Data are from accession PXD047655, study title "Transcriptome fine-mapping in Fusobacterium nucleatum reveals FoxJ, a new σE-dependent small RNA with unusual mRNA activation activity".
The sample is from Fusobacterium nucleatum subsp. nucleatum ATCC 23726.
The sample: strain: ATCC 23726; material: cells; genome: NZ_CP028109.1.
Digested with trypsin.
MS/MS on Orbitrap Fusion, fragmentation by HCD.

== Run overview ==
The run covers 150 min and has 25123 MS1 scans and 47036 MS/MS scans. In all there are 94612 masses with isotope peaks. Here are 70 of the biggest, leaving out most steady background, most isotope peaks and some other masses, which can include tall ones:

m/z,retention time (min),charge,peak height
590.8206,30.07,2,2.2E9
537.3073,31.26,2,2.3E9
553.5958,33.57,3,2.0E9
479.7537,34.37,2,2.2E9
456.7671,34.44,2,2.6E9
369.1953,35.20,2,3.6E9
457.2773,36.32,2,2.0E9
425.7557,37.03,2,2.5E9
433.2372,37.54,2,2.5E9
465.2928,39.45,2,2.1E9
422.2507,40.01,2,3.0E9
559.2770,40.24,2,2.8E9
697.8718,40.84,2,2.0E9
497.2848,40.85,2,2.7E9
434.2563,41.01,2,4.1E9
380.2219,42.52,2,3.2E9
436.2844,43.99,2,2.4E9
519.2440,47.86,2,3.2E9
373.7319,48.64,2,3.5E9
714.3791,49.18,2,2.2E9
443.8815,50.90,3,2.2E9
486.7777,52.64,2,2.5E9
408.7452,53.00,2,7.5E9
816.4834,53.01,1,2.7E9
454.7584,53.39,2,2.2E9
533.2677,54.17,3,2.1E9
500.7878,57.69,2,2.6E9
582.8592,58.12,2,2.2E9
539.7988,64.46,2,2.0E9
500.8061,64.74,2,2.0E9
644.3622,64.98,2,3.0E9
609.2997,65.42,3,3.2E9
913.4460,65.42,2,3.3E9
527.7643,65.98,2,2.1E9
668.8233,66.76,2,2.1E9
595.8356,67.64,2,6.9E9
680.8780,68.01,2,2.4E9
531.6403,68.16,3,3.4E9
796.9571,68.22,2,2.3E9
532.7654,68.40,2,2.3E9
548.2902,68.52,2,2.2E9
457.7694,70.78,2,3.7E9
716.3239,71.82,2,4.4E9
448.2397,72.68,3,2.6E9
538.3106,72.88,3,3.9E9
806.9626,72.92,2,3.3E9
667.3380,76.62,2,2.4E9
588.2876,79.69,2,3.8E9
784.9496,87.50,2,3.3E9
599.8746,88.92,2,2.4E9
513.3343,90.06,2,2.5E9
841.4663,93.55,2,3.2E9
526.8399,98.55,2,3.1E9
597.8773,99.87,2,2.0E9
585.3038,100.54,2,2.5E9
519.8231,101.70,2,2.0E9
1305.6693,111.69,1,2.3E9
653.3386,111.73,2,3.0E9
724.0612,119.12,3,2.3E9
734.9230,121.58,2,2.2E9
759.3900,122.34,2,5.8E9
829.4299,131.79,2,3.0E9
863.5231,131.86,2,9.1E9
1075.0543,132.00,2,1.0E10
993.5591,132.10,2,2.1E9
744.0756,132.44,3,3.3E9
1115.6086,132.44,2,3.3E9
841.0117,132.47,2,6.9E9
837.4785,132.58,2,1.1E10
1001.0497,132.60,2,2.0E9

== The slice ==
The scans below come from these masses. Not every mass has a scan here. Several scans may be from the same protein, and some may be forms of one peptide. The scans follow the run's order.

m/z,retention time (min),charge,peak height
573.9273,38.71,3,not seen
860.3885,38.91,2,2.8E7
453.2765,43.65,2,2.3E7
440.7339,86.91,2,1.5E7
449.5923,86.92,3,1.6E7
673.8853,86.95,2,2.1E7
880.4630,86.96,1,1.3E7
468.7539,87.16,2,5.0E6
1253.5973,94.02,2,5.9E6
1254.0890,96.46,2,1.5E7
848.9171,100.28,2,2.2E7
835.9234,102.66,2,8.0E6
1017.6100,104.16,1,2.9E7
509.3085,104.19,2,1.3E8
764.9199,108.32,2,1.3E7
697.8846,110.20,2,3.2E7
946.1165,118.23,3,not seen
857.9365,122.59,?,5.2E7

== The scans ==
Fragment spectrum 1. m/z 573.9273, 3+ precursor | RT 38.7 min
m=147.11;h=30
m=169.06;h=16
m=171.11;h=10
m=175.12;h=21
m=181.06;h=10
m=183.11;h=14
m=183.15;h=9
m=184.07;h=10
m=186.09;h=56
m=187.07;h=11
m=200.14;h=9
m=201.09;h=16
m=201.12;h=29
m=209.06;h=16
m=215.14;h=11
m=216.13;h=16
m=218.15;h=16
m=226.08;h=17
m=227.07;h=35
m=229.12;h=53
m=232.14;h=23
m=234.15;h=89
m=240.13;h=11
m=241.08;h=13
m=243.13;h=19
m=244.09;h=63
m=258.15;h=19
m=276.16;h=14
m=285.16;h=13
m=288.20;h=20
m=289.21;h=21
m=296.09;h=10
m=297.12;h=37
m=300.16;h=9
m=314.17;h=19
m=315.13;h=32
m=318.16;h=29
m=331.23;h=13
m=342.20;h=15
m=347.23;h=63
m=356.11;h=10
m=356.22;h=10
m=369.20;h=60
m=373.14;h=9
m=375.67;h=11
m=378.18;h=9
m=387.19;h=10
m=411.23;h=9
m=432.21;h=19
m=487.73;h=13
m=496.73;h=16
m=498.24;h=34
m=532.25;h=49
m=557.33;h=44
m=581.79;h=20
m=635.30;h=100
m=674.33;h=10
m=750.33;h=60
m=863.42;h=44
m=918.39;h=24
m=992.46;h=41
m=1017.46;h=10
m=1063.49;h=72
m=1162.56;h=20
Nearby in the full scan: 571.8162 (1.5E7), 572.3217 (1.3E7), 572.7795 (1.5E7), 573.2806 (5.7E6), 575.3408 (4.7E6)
Putative IDs:
1. DQEGQVAEIDHEHGR, 0.99
Source protein: Transcription termination/antitermination protein NusG (nusG, D5RF69)
Peak identities: 169.06 -> EG-H2O internal, 171.11 -> VA internal, 175.12 -> y_1, 186.09 -> GQ internal, 187.07 -> EG internal, 201.09 -> AE internal, 201.12 -> ID-CO internal, 215.14 -> EI-CO internal, 226.08 -> b_2-H2O, 227.07 -> b_2-NH3, 229.12 -> ID internal, 232.14 -> y_2, 243.13 -> EI internal, 244.09 -> b_2, 285.16 -> GQV internal, 297.12 -> QEG-H2O internal, 300.16 -> VAE internal, 314.17 -> AEI internal, 315.13 -> QEG internal, 318.16 -> y_5++, 356.11 -> b_3-NH3, 369.20 -> y_3, 373.14 -> b_3, 375.67 -> y_6++, 432.21 -> y_7++, 487.73 -> y_8-H2O++, 496.73 -> y_8++, 498.24 -> y_4, 532.25 -> y_9++, 581.79 -> y_10++, 635.30 -> y_5, 674.33 -> y_12++, 750.33 -> y_6, 863.42 -> y_7, 992.46 -> y_8, 1063.49 -> y_9, 1162.56 -> y_10

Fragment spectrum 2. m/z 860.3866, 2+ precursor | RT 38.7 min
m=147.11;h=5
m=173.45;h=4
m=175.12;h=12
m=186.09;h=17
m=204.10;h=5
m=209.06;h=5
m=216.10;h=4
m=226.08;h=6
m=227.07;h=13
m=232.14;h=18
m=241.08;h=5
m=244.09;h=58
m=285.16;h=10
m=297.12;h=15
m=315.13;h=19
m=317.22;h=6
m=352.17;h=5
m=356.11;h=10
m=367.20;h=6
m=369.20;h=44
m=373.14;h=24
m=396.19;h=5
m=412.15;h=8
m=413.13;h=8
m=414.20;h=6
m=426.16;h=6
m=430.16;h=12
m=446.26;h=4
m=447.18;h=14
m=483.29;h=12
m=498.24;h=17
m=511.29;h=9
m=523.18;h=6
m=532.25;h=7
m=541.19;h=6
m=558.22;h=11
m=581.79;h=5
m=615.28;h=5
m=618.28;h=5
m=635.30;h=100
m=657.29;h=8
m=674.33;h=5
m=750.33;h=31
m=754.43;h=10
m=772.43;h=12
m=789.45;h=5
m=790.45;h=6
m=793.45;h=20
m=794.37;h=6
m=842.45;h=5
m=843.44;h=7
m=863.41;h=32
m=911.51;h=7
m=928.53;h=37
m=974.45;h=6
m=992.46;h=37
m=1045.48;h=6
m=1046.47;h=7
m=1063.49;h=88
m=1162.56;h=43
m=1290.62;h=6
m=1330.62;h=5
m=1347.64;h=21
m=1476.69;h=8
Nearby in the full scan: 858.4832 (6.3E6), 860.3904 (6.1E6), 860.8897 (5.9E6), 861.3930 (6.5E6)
The same neutral mass as scan 1, in a different charge state and at about the same time. Shared peaks include scan 1's y_6, y_7, y_8, y_9, y_9++, y_10, y_10++ and y_12++.
Putative IDs:
1. DQEGQVAEIDHEHGR, 0.99
Source protein: Transcription termination/antitermination protein NusG (nusG, D5RF69)
Peak identities: 175.12 -> y_1, 186.09 -> GQ internal, 216.10 -> a_2, 226.08 -> b_2-H2O, 227.07 -> b_2-NH3, 232.14 -> y_2, 244.09 -> b_2, 285.16 -> GQV internal, 297.12 -> QEG-H2O internal, 315.13 -> QEG internal, 352.17 -> y_3-NH3, 356.11 -> b_3-NH3, 369.20 -> y_3, 373.14 -> b_3, 412.15 -> b_4-H2O, 413.13 -> b_4-NH3, 414.20 -> EGQV internal, 430.16 -> b_4, 498.24 -> y_4, 532.25 -> y_9++, 541.19 -> b_5-NH3, 558.22 -> b_5, 581.79 -> y_10++, 618.28 -> y_5-NH3, 635.30 -> y_5, 657.29 -> b_6, 674.33 -> y_12++, 750.33 -> y_6, 794.37 -> y_14-NH3++, 863.41 -> y_7, 974.45 -> y_8-H2O, 992.46 -> y_8, 1045.48 -> y_9-H2O, 1046.47 -> y_9-NH3, 1063.49 -> y_9, 1162.56 -> y_10, 1290.62 -> y_11, 1330.62 -> y_12-NH3, 1347.64 -> y_12, 1476.69 -> y_13

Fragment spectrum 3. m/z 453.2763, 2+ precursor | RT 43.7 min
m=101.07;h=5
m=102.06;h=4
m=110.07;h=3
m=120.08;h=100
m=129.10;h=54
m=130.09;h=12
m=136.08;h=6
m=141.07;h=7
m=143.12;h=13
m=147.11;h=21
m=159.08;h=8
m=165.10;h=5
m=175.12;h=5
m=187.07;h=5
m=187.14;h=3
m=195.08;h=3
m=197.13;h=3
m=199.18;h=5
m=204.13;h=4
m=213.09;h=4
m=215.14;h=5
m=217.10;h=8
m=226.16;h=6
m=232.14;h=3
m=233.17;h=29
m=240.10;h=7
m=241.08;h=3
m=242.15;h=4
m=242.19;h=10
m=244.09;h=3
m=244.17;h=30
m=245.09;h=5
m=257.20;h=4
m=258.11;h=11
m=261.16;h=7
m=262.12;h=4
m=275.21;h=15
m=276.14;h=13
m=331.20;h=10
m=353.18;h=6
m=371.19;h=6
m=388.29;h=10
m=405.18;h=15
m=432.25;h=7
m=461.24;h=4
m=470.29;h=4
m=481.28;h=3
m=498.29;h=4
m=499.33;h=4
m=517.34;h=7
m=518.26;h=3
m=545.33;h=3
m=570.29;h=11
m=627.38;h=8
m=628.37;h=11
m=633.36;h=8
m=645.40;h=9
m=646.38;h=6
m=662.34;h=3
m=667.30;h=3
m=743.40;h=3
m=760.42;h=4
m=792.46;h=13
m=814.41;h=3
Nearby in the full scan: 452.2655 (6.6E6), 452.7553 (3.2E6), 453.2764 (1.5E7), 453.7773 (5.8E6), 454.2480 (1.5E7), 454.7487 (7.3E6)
Putative IDs:
1. LFQELKK, 0.98
Source protein: PP-loop family protein (HMPREF0397_1291, D5RDK6)
Peak identities: 101.07 -> Q immonium, 102.06 -> E immonium, 120.08 -> F immonium, 129.10 -> y_1-H2O, 130.09 -> y_1-NH3, 147.11 -> y_1, 233.17 -> a_2, 240.10 -> QE-H2O internal, 242.19 -> LK internal, 257.20 -> y_2-H2O, 258.11 -> QE internal, 261.16 -> b_2, 275.21 -> y_2, 276.14 -> FQ internal, 353.18 -> QEL-H2O internal, 371.19 -> QEL internal, 388.29 -> y_3, 405.18 -> FQE internal, 499.33 -> y_4-H2O, 517.34 -> y_4, 518.26 -> b_4, 627.38 -> y_5-H2O, 628.37 -> y_5-NH3, 645.40 -> y_5, 792.46 -> y_6
Likely interfering peptide: FNTLTSPK (2+), giving 244.17 -> y_2, 262.12 -> b_2, 331.20 -> y_3, 432.25 -> y_4, 545.33 -> y_5, 646.38 -> y_6, 760.42 -> y_7

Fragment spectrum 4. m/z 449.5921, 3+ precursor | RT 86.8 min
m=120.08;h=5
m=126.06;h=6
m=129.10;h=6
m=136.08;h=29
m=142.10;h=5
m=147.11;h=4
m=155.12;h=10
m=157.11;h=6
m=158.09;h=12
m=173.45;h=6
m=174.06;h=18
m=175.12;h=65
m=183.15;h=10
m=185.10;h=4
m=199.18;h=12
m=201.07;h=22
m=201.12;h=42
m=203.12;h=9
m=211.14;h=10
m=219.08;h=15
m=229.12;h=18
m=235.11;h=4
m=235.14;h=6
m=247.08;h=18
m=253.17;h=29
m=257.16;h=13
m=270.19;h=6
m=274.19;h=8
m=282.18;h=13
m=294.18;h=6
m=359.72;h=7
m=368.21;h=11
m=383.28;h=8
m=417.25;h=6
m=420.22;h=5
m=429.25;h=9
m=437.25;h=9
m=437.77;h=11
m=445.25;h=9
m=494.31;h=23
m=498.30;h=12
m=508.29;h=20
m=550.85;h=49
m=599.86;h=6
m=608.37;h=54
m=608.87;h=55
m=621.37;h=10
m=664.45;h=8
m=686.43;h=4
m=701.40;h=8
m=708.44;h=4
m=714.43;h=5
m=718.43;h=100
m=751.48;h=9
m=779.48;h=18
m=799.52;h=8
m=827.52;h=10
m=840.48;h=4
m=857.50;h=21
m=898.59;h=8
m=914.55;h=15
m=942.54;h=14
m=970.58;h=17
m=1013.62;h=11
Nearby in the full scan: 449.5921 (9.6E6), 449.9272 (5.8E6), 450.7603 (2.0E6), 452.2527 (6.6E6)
Putative IDs:
1. MDIIRPLAYVR, 0.99
Source protein: PP-loop family protein (HMPREF0397_1291, D5RDK6)
Peak identities: 136.08 -> Y immonium, 157.11 -> y_1-H2O, 158.09 -> y_1-NH3, 175.12 -> y_1, 183.15 -> PL-CO internal, 201.12 -> DI-CO internal, 211.14 -> PL internal, 219.08 -> a_2, 229.12 -> DI internal, 235.11 -> AY internal, 247.08 -> b_2, 257.16 -> y_2-NH3, 270.19 -> IR internal, 274.19 -> y_2, 282.18 -> PLA internal, 359.72 -> y_6++, 383.28 -> IIR internal, 420.22 -> y_3-NH3, 429.25 -> y_7-NH3++, 437.25 -> y_3, 437.77 -> y_7++, 445.25 -> PLAY internal, 494.31 -> y_8++, 498.30 -> DIIR internal, 508.29 -> y_4, 550.85 -> y_9++, 599.86 -> y_10-NH3++, 608.37 -> y_10++, 608.87 -> y_10++ 13C, 621.37 -> y_5, 701.40 -> y_6-NH3, 718.43 -> y_6, 857.50 -> y_7-NH3, 970.58 -> y_8-NH3

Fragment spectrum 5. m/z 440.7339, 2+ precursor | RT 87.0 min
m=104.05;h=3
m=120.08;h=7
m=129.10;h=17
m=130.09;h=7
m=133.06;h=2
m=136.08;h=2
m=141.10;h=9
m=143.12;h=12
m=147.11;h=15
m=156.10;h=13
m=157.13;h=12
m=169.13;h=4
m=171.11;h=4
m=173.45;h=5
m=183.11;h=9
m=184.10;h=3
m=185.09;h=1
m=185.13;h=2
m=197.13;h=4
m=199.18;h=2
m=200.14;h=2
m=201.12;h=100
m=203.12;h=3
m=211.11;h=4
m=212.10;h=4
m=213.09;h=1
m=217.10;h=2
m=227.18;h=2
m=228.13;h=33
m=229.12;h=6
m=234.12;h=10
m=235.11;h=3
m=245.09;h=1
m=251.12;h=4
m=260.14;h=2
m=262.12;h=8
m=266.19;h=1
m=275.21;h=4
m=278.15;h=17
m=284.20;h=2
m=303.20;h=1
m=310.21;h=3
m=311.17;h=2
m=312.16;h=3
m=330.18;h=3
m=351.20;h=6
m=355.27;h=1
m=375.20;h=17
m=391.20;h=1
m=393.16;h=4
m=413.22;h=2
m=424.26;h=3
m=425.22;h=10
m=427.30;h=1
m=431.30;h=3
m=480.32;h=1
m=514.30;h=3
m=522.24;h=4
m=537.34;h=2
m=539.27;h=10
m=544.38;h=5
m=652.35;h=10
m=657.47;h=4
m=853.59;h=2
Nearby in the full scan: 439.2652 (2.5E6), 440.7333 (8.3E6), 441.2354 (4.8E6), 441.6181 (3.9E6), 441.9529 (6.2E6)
Putative IDs:
1. DIINFMK, 0.90
Source protein: PP-loop family protein (HMPREF0397_1291, D5RDK6)
Peak identities: 104.05 -> M immonium, 120.08 -> F immonium, 129.10 -> y_1-H2O, 130.09 -> y_1-NH3, 147.11 -> y_1, 199.18 -> II-CO internal, 200.14 -> IN-CO internal, 201.12 -> a_2, 211.11 -> b_2-H2O, 227.18 -> II internal, 228.13 -> IN internal, 229.12 -> b_2, 234.12 -> NF-CO internal, 260.14 -> y_2-H2O, 262.12 -> NF internal, 278.15 -> y_2, 375.20 -> INF internal, 393.16 -> NFM internal, 425.22 -> y_3, 522.24 -> y_4-NH3, 539.27 -> y_4, 652.35 -> y_5
Likely interfering peptide: ALGIDPVILGVKK (3+), giving 185.13 -> b_2, 275.21 -> y_2, 431.30 -> y_4, 544.38 -> y_5, 657.47 -> y_6, 853.59 -> y_8

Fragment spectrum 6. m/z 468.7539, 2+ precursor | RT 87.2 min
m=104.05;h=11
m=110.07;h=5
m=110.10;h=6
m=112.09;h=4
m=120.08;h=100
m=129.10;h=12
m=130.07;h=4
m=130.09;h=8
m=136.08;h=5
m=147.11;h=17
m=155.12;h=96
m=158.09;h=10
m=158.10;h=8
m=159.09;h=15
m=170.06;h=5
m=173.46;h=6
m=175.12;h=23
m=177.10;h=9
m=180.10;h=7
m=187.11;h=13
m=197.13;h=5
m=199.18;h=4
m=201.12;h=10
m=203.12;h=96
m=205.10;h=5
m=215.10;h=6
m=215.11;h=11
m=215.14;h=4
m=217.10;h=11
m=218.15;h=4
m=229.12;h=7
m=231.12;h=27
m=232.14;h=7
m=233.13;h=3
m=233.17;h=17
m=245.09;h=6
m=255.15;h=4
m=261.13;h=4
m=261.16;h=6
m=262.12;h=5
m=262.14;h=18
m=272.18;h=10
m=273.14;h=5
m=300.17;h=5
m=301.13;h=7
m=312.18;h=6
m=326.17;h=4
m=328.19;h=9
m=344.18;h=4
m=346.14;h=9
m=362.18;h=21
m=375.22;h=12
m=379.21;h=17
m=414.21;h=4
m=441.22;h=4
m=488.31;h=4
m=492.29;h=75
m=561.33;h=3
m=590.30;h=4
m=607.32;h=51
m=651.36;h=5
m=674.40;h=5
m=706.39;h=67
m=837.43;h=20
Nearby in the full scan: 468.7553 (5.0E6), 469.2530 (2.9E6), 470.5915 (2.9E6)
Putative IDs:
1. VMVDIFGR, 0.99
Source protein: Transcription termination/antitermination protein NusG (nusG, D5RF69)
Peak identities: 104.05 -> M immonium, 112.09 -> R-NH3 immonium, 120.08 -> F immonium, 158.09 -> y_1-NH3, 175.12 -> y_1, 177.10 -> FG-CO internal, 187.11 -> VD-CO internal, 201.12 -> DI-CO internal, 203.12 -> a_2, 205.10 -> FG internal, 215.10 -> VD internal, 215.11 -> y_2-NH3, 229.12 -> DI internal, 231.12 -> b_2, 232.14 -> y_2, 233.17 -> IF-CO internal, 261.16 -> IF internal, 312.18 -> b_3-H2O, 328.19 -> VDI internal, 346.14 -> MVD internal, 362.18 -> y_3-NH3, 379.21 -> y_3, 492.29 -> y_4, 590.30 -> y_5-NH3, 607.32 -> y_5, 706.39 -> y_6, 837.43 -> y_7

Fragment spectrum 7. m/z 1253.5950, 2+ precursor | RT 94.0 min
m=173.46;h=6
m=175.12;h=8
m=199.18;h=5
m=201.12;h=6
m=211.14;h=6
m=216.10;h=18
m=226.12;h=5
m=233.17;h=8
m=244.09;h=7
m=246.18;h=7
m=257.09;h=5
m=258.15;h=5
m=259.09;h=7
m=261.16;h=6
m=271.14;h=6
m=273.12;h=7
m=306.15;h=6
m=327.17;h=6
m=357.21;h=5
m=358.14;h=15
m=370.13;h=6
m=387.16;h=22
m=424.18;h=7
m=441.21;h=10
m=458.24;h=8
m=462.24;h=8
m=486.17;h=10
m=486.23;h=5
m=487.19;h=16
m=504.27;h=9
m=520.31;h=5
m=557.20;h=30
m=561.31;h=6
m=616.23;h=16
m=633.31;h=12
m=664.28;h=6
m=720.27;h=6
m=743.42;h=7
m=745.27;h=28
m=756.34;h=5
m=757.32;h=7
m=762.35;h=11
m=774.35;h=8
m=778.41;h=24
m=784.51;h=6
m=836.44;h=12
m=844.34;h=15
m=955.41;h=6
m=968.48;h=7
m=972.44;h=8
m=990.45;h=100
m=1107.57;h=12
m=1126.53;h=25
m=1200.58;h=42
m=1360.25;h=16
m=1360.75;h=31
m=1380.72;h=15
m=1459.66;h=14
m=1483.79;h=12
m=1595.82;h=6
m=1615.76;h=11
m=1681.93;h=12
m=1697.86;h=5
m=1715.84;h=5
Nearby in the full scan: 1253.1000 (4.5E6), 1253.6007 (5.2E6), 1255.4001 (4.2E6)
Putative IDs:
1. NTNGVTGFVGVGSDPIPMEEEEVK with an M+1 precursor, 0.90
Source protein: Transcription termination/antitermination protein NusG (nusG, D5RF69)
Peak identities: 216.10 -> b_2, 246.18 -> y_2, 258.15 -> GVT internal, 271.14 -> NGV internal, 273.12 -> TNG internal, 306.15 -> TGF internal, 357.21 -> y_3-H2O, 358.14 -> PME internal, 370.13 -> b_4-NH3, 387.16 -> b_4, 458.24 -> a_5, 486.23 -> b_5, 487.19 -> PMEE internal, 504.27 -> y_4, 616.23 -> PMEEE internal, 633.31 -> y_5, 745.27 -> PMEEEE internal, 762.35 -> y_6, 774.35 -> b_8-NH3, 972.44 -> y_8-H2O, 990.45 -> y_8, 1200.58 -> y_10, 1459.66 -> y_13, 1615.76 -> y_15

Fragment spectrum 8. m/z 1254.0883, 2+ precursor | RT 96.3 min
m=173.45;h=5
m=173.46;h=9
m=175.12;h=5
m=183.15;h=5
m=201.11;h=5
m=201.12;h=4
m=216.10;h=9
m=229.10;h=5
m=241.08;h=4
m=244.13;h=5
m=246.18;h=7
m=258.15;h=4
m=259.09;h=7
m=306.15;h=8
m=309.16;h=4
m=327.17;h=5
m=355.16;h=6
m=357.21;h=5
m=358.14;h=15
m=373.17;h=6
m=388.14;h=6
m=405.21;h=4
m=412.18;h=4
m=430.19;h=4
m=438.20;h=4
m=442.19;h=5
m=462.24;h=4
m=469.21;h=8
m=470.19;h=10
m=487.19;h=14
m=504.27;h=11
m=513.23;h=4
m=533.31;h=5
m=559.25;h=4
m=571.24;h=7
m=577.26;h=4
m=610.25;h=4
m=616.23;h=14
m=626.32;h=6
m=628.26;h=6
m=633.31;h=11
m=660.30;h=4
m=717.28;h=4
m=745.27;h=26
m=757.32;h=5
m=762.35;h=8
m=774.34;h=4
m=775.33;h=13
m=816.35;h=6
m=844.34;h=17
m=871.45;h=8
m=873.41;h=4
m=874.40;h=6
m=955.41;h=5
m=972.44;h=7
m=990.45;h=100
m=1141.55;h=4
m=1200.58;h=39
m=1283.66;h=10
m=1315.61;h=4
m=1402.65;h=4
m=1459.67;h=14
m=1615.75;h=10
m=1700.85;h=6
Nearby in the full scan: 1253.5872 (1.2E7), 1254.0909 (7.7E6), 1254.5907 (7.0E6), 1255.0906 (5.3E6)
Putative IDs:
1. NTN(+0.98)GVTGFVGVGSDPIPMEEEEVK with an M+1 precursor, 0.90
Source protein: Transcription termination/antitermination protein NusG (nusG, D5RF69)
Peak identities: 201.11 -> PM-CO internal, 201.12 -> VT internal, 216.10 -> b_2, 229.10 -> PM internal, 241.08 -> EE-H2O internal, 244.13 -> VGS internal, 246.18 -> y_2, 258.15 -> GVT internal, 259.09 -> EE internal, 306.15 -> TGF internal, 357.21 -> y_3-H2O, 358.14 -> PME internal, 373.17 -> TN(+0.98)GV internal, 388.14 -> EEE internal, 405.21 -> VTGF internal, 469.21 -> b_5-H2O, 470.19 -> b_5-NH3, 487.19 -> PMEE internal, 504.27 -> y_4, 571.24 -> b_6-NH3, 616.23 -> PMEEE internal, 628.26 -> b_7-NH3, 633.31 -> y_5, 745.27 -> PMEEEE internal, 762.35 -> y_6, 774.34 -> b_8-H2O, 775.33 -> b_8-NH3, 873.41 -> b_9-H2O, 874.40 -> b_9-NH3, 972.44 -> y_8-H2O, 990.45 -> y_8, 1200.58 -> y_10, 1315.61 -> y_11, 1402.65 -> y_12, 1459.67 -> y_13, 1615.75 -> y_15

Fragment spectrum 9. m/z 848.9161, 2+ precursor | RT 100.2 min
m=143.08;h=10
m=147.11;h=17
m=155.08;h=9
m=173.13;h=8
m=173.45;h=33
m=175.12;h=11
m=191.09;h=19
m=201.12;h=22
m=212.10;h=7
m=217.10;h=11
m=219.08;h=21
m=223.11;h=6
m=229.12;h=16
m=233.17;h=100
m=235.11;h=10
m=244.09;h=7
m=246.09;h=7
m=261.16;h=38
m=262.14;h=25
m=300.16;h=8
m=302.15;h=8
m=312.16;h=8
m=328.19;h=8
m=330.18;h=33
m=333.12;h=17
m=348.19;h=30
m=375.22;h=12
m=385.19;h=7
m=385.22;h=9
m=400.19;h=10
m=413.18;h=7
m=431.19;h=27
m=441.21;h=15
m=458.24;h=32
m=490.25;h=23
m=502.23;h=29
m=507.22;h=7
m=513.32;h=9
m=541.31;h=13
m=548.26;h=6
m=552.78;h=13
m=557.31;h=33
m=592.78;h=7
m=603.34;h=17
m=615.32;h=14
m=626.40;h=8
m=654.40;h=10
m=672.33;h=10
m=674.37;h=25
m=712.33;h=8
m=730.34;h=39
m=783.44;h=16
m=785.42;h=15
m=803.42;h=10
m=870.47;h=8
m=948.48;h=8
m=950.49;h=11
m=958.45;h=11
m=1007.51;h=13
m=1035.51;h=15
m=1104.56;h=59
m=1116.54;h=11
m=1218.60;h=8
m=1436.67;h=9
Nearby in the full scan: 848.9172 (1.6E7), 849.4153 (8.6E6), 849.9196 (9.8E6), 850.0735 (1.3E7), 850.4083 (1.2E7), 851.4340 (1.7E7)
Putative IDs:
1. FISMNPGFEAIDIDK, 0.99
Source protein: PP-loop family protein (HMPREF0397_1291, D5RDK6)
Peak identities: 147.11 -> y_1, 155.08 -> PG internal, 173.13 -> IS-CO internal, 191.09 -> SM-CO internal, 201.12 -> IS internal, 212.10 -> NP internal, 219.08 -> SM internal, 229.12 -> ID internal, 233.17 -> a_2, 246.09 -> MN internal, 261.16 -> b_2, 262.14 -> y_2, 300.16 -> AID internal, 302.15 -> PGF internal, 330.18 -> b_3-H2O, 333.12 -> SMN internal, 348.19 -> b_3, 375.22 -> y_3, 431.19 -> PGFE internal, 490.25 -> y_4, 502.23 -> PGFEA internal, 552.78 -> y_10++, 603.34 -> y_5, 615.32 -> PGFEAI internal, 674.37 -> y_6, 803.42 -> y_7, 950.49 -> y_8, 1007.51 -> y_9, 1104.56 -> y_10, 1218.60 -> y_11, 1436.67 -> y_13
Likely interfering peptide: RVEGVIESMDQNFSYLDVPGER (3+), giving 175.12 -> y_1, 385.22 -> b_3, 458.24 -> y_4, 541.31 -> b_5, 557.31 -> y_5, 654.40 -> b_6, 672.33 -> y_6, 783.44 -> b_7, 785.42 -> y_7, 870.47 -> b_8, 948.48 -> y_8, 1035.51 -> y_9, 1116.54 -> b_10

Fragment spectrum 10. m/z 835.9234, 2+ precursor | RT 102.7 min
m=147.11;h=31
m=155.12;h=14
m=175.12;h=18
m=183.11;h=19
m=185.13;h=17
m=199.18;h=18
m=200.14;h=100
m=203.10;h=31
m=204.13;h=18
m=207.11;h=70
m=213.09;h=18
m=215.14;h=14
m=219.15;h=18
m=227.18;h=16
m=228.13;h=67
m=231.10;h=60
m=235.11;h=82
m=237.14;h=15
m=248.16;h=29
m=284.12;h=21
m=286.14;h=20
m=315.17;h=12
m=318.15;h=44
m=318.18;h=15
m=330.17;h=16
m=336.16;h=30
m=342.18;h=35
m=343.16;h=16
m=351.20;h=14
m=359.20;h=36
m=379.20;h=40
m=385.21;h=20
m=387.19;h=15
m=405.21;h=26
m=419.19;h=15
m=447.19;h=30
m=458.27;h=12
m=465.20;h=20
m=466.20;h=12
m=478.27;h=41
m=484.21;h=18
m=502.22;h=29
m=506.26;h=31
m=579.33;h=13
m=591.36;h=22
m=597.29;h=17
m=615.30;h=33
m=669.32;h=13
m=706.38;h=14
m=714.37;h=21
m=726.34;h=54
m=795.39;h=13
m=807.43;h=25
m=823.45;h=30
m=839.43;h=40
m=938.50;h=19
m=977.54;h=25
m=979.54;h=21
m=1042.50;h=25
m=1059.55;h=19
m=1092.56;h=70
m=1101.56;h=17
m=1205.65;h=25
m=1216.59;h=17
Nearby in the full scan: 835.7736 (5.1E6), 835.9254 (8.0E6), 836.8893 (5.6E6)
Putative IDs:
1. NINLDYVLGYTSGNK, 0.99
Source protein: PP-loop family protein (HMPREF0397_1291, D5RDK6)
Peak identities: 147.11 -> y_1, 200.14 -> a_2, 228.13 -> b_2, 318.18 -> y_3, 342.18 -> b_3, 343.16 -> NLD internal, 405.21 -> y_4, 506.26 -> y_5, 669.32 -> y_6, 726.34 -> y_7, 839.43 -> y_8, 938.50 -> y_9, 1101.56 -> y_10, 1216.59 -> y_11
Likely interfering peptide: VFTDDNGVFAFVPSR (2+), giving 175.12 -> y_1, 359.20 -> y_3, 458.27 -> y_4, 823.45 -> y_7, 979.54 -> y_9

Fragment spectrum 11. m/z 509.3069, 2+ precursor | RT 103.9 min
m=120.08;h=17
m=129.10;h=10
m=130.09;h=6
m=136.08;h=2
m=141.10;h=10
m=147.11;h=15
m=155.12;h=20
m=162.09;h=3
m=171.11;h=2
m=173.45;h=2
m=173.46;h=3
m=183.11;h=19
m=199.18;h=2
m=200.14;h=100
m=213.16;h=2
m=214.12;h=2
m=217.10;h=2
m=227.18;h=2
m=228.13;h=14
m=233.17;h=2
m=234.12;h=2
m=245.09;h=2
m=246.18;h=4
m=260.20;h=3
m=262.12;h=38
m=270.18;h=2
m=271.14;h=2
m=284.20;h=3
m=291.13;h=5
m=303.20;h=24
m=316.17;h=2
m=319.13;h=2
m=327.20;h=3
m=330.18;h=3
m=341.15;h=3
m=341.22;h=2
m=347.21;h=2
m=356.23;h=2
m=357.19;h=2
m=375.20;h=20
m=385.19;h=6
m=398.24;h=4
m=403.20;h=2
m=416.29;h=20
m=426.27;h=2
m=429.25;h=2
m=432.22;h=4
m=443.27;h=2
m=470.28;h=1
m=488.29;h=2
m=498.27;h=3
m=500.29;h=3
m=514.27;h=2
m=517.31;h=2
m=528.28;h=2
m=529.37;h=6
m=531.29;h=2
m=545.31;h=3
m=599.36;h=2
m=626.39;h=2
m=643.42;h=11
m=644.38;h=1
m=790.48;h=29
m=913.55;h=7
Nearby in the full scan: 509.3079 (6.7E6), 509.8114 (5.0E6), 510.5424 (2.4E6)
Putative IDs:
1. NIFNIIGVK, 0.99
Source protein: Transcription termination/antitermination protein NusG (nusG, D5RF69)
Peak identities: 120.08 -> F immonium, 129.10 -> y_1-H2O, 130.09 -> y_1-NH3, 147.11 -> y_1, 171.11 -> IG internal, 199.18 -> II-CO internal, 200.14 -> a_2, 227.18 -> II internal, 228.13 -> b_2, 234.12 -> FN-CO internal, 246.18 -> y_2, 262.12 -> FN internal, 270.18 -> IGV internal, 284.20 -> IIG internal, 303.20 -> y_3, 341.22 -> NII internal, 347.21 -> a_3, 357.19 -> b_3-H2O, 375.20 -> b_3, 398.24 -> NIIG internal, 416.29 -> y_4, 488.29 -> IFNI internal, 529.37 -> y_5, 626.39 -> y_6-NH3, 643.42 -> y_6, 790.48 -> y_7

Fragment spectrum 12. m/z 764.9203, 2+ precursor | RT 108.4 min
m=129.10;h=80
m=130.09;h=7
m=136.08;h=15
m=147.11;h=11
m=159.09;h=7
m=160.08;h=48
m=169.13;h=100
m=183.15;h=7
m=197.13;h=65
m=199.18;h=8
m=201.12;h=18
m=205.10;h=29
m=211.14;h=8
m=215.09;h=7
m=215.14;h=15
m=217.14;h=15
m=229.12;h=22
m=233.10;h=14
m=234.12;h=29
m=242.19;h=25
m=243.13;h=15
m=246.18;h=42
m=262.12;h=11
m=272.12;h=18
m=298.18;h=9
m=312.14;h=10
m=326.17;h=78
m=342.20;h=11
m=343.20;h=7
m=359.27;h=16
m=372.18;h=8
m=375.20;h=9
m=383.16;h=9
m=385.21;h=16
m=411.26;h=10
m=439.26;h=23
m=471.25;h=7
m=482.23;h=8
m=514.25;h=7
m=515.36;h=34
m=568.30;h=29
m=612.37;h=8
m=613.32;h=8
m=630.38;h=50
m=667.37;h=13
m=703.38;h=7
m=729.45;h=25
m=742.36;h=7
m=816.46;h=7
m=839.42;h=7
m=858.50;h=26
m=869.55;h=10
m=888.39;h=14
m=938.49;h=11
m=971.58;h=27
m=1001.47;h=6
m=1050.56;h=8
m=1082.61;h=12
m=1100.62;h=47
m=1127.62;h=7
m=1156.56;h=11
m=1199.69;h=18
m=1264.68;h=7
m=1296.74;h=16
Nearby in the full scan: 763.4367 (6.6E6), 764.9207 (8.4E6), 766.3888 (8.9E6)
Putative IDs:
1. MTPVEIEVDGVLKV, 0.99
Source protein: Transcription termination/antitermination protein NusG (nusG, D5RF69)
Peak identities: 205.10 -> a_2, 215.09 -> b_2-H2O, 233.10 -> b_2, 246.18 -> y_2, 272.12 -> VDG internal, 298.18 -> TPV internal, 312.14 -> b_3-H2O, 326.17 -> PVE internal, 342.20 -> VEI internal, 359.27 -> y_3, 372.18 -> EIE internal, 385.21 -> DGVL internal, 439.26 -> PVEI internal, 471.25 -> VEIE internal, 515.36 -> y_5, 568.30 -> PVEIE internal, 612.37 -> y_6-H2O, 630.38 -> y_6, 667.37 -> PVEIEV internal, 729.45 -> y_7, 858.50 -> y_8, 971.58 -> y_9, 1082.61 -> y_10-H2O, 1100.62 -> y_10, 1199.69 -> y_11, 1296.74 -> y_12

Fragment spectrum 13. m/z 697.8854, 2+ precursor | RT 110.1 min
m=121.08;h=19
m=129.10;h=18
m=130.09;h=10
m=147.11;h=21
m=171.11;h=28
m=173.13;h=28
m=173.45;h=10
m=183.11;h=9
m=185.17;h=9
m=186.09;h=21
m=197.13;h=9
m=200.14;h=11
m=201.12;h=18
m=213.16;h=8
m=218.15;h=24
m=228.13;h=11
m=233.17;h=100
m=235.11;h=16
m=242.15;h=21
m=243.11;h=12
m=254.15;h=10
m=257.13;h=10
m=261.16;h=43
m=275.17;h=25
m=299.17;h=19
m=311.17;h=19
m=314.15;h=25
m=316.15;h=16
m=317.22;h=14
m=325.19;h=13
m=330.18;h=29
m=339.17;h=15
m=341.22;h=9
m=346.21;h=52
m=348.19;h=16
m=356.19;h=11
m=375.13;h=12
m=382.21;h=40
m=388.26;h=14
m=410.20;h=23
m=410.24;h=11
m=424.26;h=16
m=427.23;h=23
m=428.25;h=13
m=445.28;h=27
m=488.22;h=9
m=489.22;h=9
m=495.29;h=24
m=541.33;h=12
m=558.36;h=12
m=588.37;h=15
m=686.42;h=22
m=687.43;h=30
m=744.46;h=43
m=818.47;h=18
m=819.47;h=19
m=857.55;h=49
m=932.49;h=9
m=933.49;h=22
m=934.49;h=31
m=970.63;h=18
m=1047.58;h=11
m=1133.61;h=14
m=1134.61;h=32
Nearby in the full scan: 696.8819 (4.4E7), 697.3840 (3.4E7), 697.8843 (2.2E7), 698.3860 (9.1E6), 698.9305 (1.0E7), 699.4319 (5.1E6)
Putative IDs: no reliable match
Several fragments fit a peptide of similar m/z: IFSLDMGALVAGAK (2+), giving 147.11 -> y_1, 218.15 -> y_2, 261.16 -> b_2, 275.17 -> y_3, 346.21 -> y_4, 348.19 -> b_3, 445.28 -> y_5, 558.36 -> y_6, 686.42 -> y_8, 932.49 -> y_10

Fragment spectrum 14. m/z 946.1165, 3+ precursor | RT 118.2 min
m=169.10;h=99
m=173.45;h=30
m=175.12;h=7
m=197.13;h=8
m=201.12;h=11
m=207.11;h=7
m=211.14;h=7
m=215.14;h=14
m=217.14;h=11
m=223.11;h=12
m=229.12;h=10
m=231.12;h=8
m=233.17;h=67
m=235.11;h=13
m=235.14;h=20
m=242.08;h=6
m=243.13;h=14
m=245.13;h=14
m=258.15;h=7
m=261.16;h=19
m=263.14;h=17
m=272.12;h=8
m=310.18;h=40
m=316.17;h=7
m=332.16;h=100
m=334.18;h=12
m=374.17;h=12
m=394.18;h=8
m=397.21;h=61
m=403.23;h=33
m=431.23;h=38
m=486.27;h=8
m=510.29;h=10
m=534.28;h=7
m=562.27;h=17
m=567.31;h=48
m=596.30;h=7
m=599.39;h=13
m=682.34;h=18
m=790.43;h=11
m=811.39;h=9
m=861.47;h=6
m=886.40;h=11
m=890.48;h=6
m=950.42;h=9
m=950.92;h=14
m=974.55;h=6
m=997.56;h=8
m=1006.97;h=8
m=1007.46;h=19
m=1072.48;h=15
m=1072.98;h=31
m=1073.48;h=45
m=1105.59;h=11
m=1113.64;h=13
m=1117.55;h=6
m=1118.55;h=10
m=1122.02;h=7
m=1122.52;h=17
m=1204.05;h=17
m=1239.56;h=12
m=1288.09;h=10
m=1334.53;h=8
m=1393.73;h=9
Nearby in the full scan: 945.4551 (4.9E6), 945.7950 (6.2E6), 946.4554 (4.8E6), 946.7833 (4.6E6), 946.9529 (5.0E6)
Putative IDs:
1. LFPAYVMLEMEATREENEN(+0.98)GISYK with an M+1 precursor, 0.90
Source protein: Transcription termination/antitermination protein NusG (nusG, D5RF69)
Peak identities: 233.17 -> a_2, 258.15 -> GIS internal, 261.16 -> b_2, 310.18 -> y_2, 316.17 -> FPA internal, 332.16 -> PAY internal, 334.18 -> AYV internal, 374.17 -> MLE internal, 394.18 -> YVM internal, 397.21 -> y_3, 431.23 -> PAYV internal, 510.29 -> y_4, 562.27 -> PAYVM internal, 567.31 -> y_5, 682.34 -> y_6, 811.39 -> y_7, 886.40 -> y_15++, 950.92 -> y_16++, 1007.46 -> y_17++, 1072.98 -> y_18++, 1073.48 -> y_18++ 13C, 1122.52 -> y_19++, 1204.05 -> y_20++, 1239.56 -> y_21++, 1288.09 -> y_22++

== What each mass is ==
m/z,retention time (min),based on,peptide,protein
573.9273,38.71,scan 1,DQEGQVAEIDHEHGR,nusG
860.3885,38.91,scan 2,DQEGQVAEIDHEHGR,nusG
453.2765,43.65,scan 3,LFQELKK,PP-loop family protein (D5RDK6)
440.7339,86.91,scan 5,DIINFMK,PP-loop family protein (D5RDK6)
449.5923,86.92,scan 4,MDIIRPLAYVR,PP-loop family protein (D5RDK6)
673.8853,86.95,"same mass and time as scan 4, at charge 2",MDIIRPLAYVR,PP-loop family protein (D5RDK6)
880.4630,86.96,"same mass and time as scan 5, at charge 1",DIINFMK,PP-loop family protein (D5RDK6)
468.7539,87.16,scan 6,VMVDIFGR,nusG
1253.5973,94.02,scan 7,NTNGVTGFVGVGSDPIPMEEEEVK with an M+1 precursor,nusG
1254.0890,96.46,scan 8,NTN(+0.98)GVTGFVGVGSDPIPMEEEEVK with an M+1 precursor,nusG
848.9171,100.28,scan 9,FISMNPGFEAIDIDK,PP-loop family protein (D5RDK6)
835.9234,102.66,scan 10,NINLDYVLGYTSGNK,PP-loop family protein (D5RDK6)
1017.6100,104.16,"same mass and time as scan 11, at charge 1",NIFNIIGVK,nusG
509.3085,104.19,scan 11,NIFNIIGVK,nusG
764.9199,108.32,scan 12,MTPVEIEVDGVLKV,nusG
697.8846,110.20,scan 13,unknown,-
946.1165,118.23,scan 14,LFPAYVMLEMEATREENEN(+0.98)GISYK with an M+1 precursor,nusG
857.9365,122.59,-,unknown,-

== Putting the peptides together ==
- Scans 1, 2, 6, 7, 8, 11, 12 and 14: 6 peptides of Transcription termination/antitermination protein NusG (nusG, D5RF69). These scans cover residues 64-87, 98-130, 155-169 and 172-193 of its 193 residues.
- Scans 3, 4, 5, 9 and 10: 5 peptides of PP-loop family protein (HMPREF0397_1291, D5RDK6). These scans cover residues 70-76, 86-100, 192-202, 205-211 and 260-274 of its 277 residues.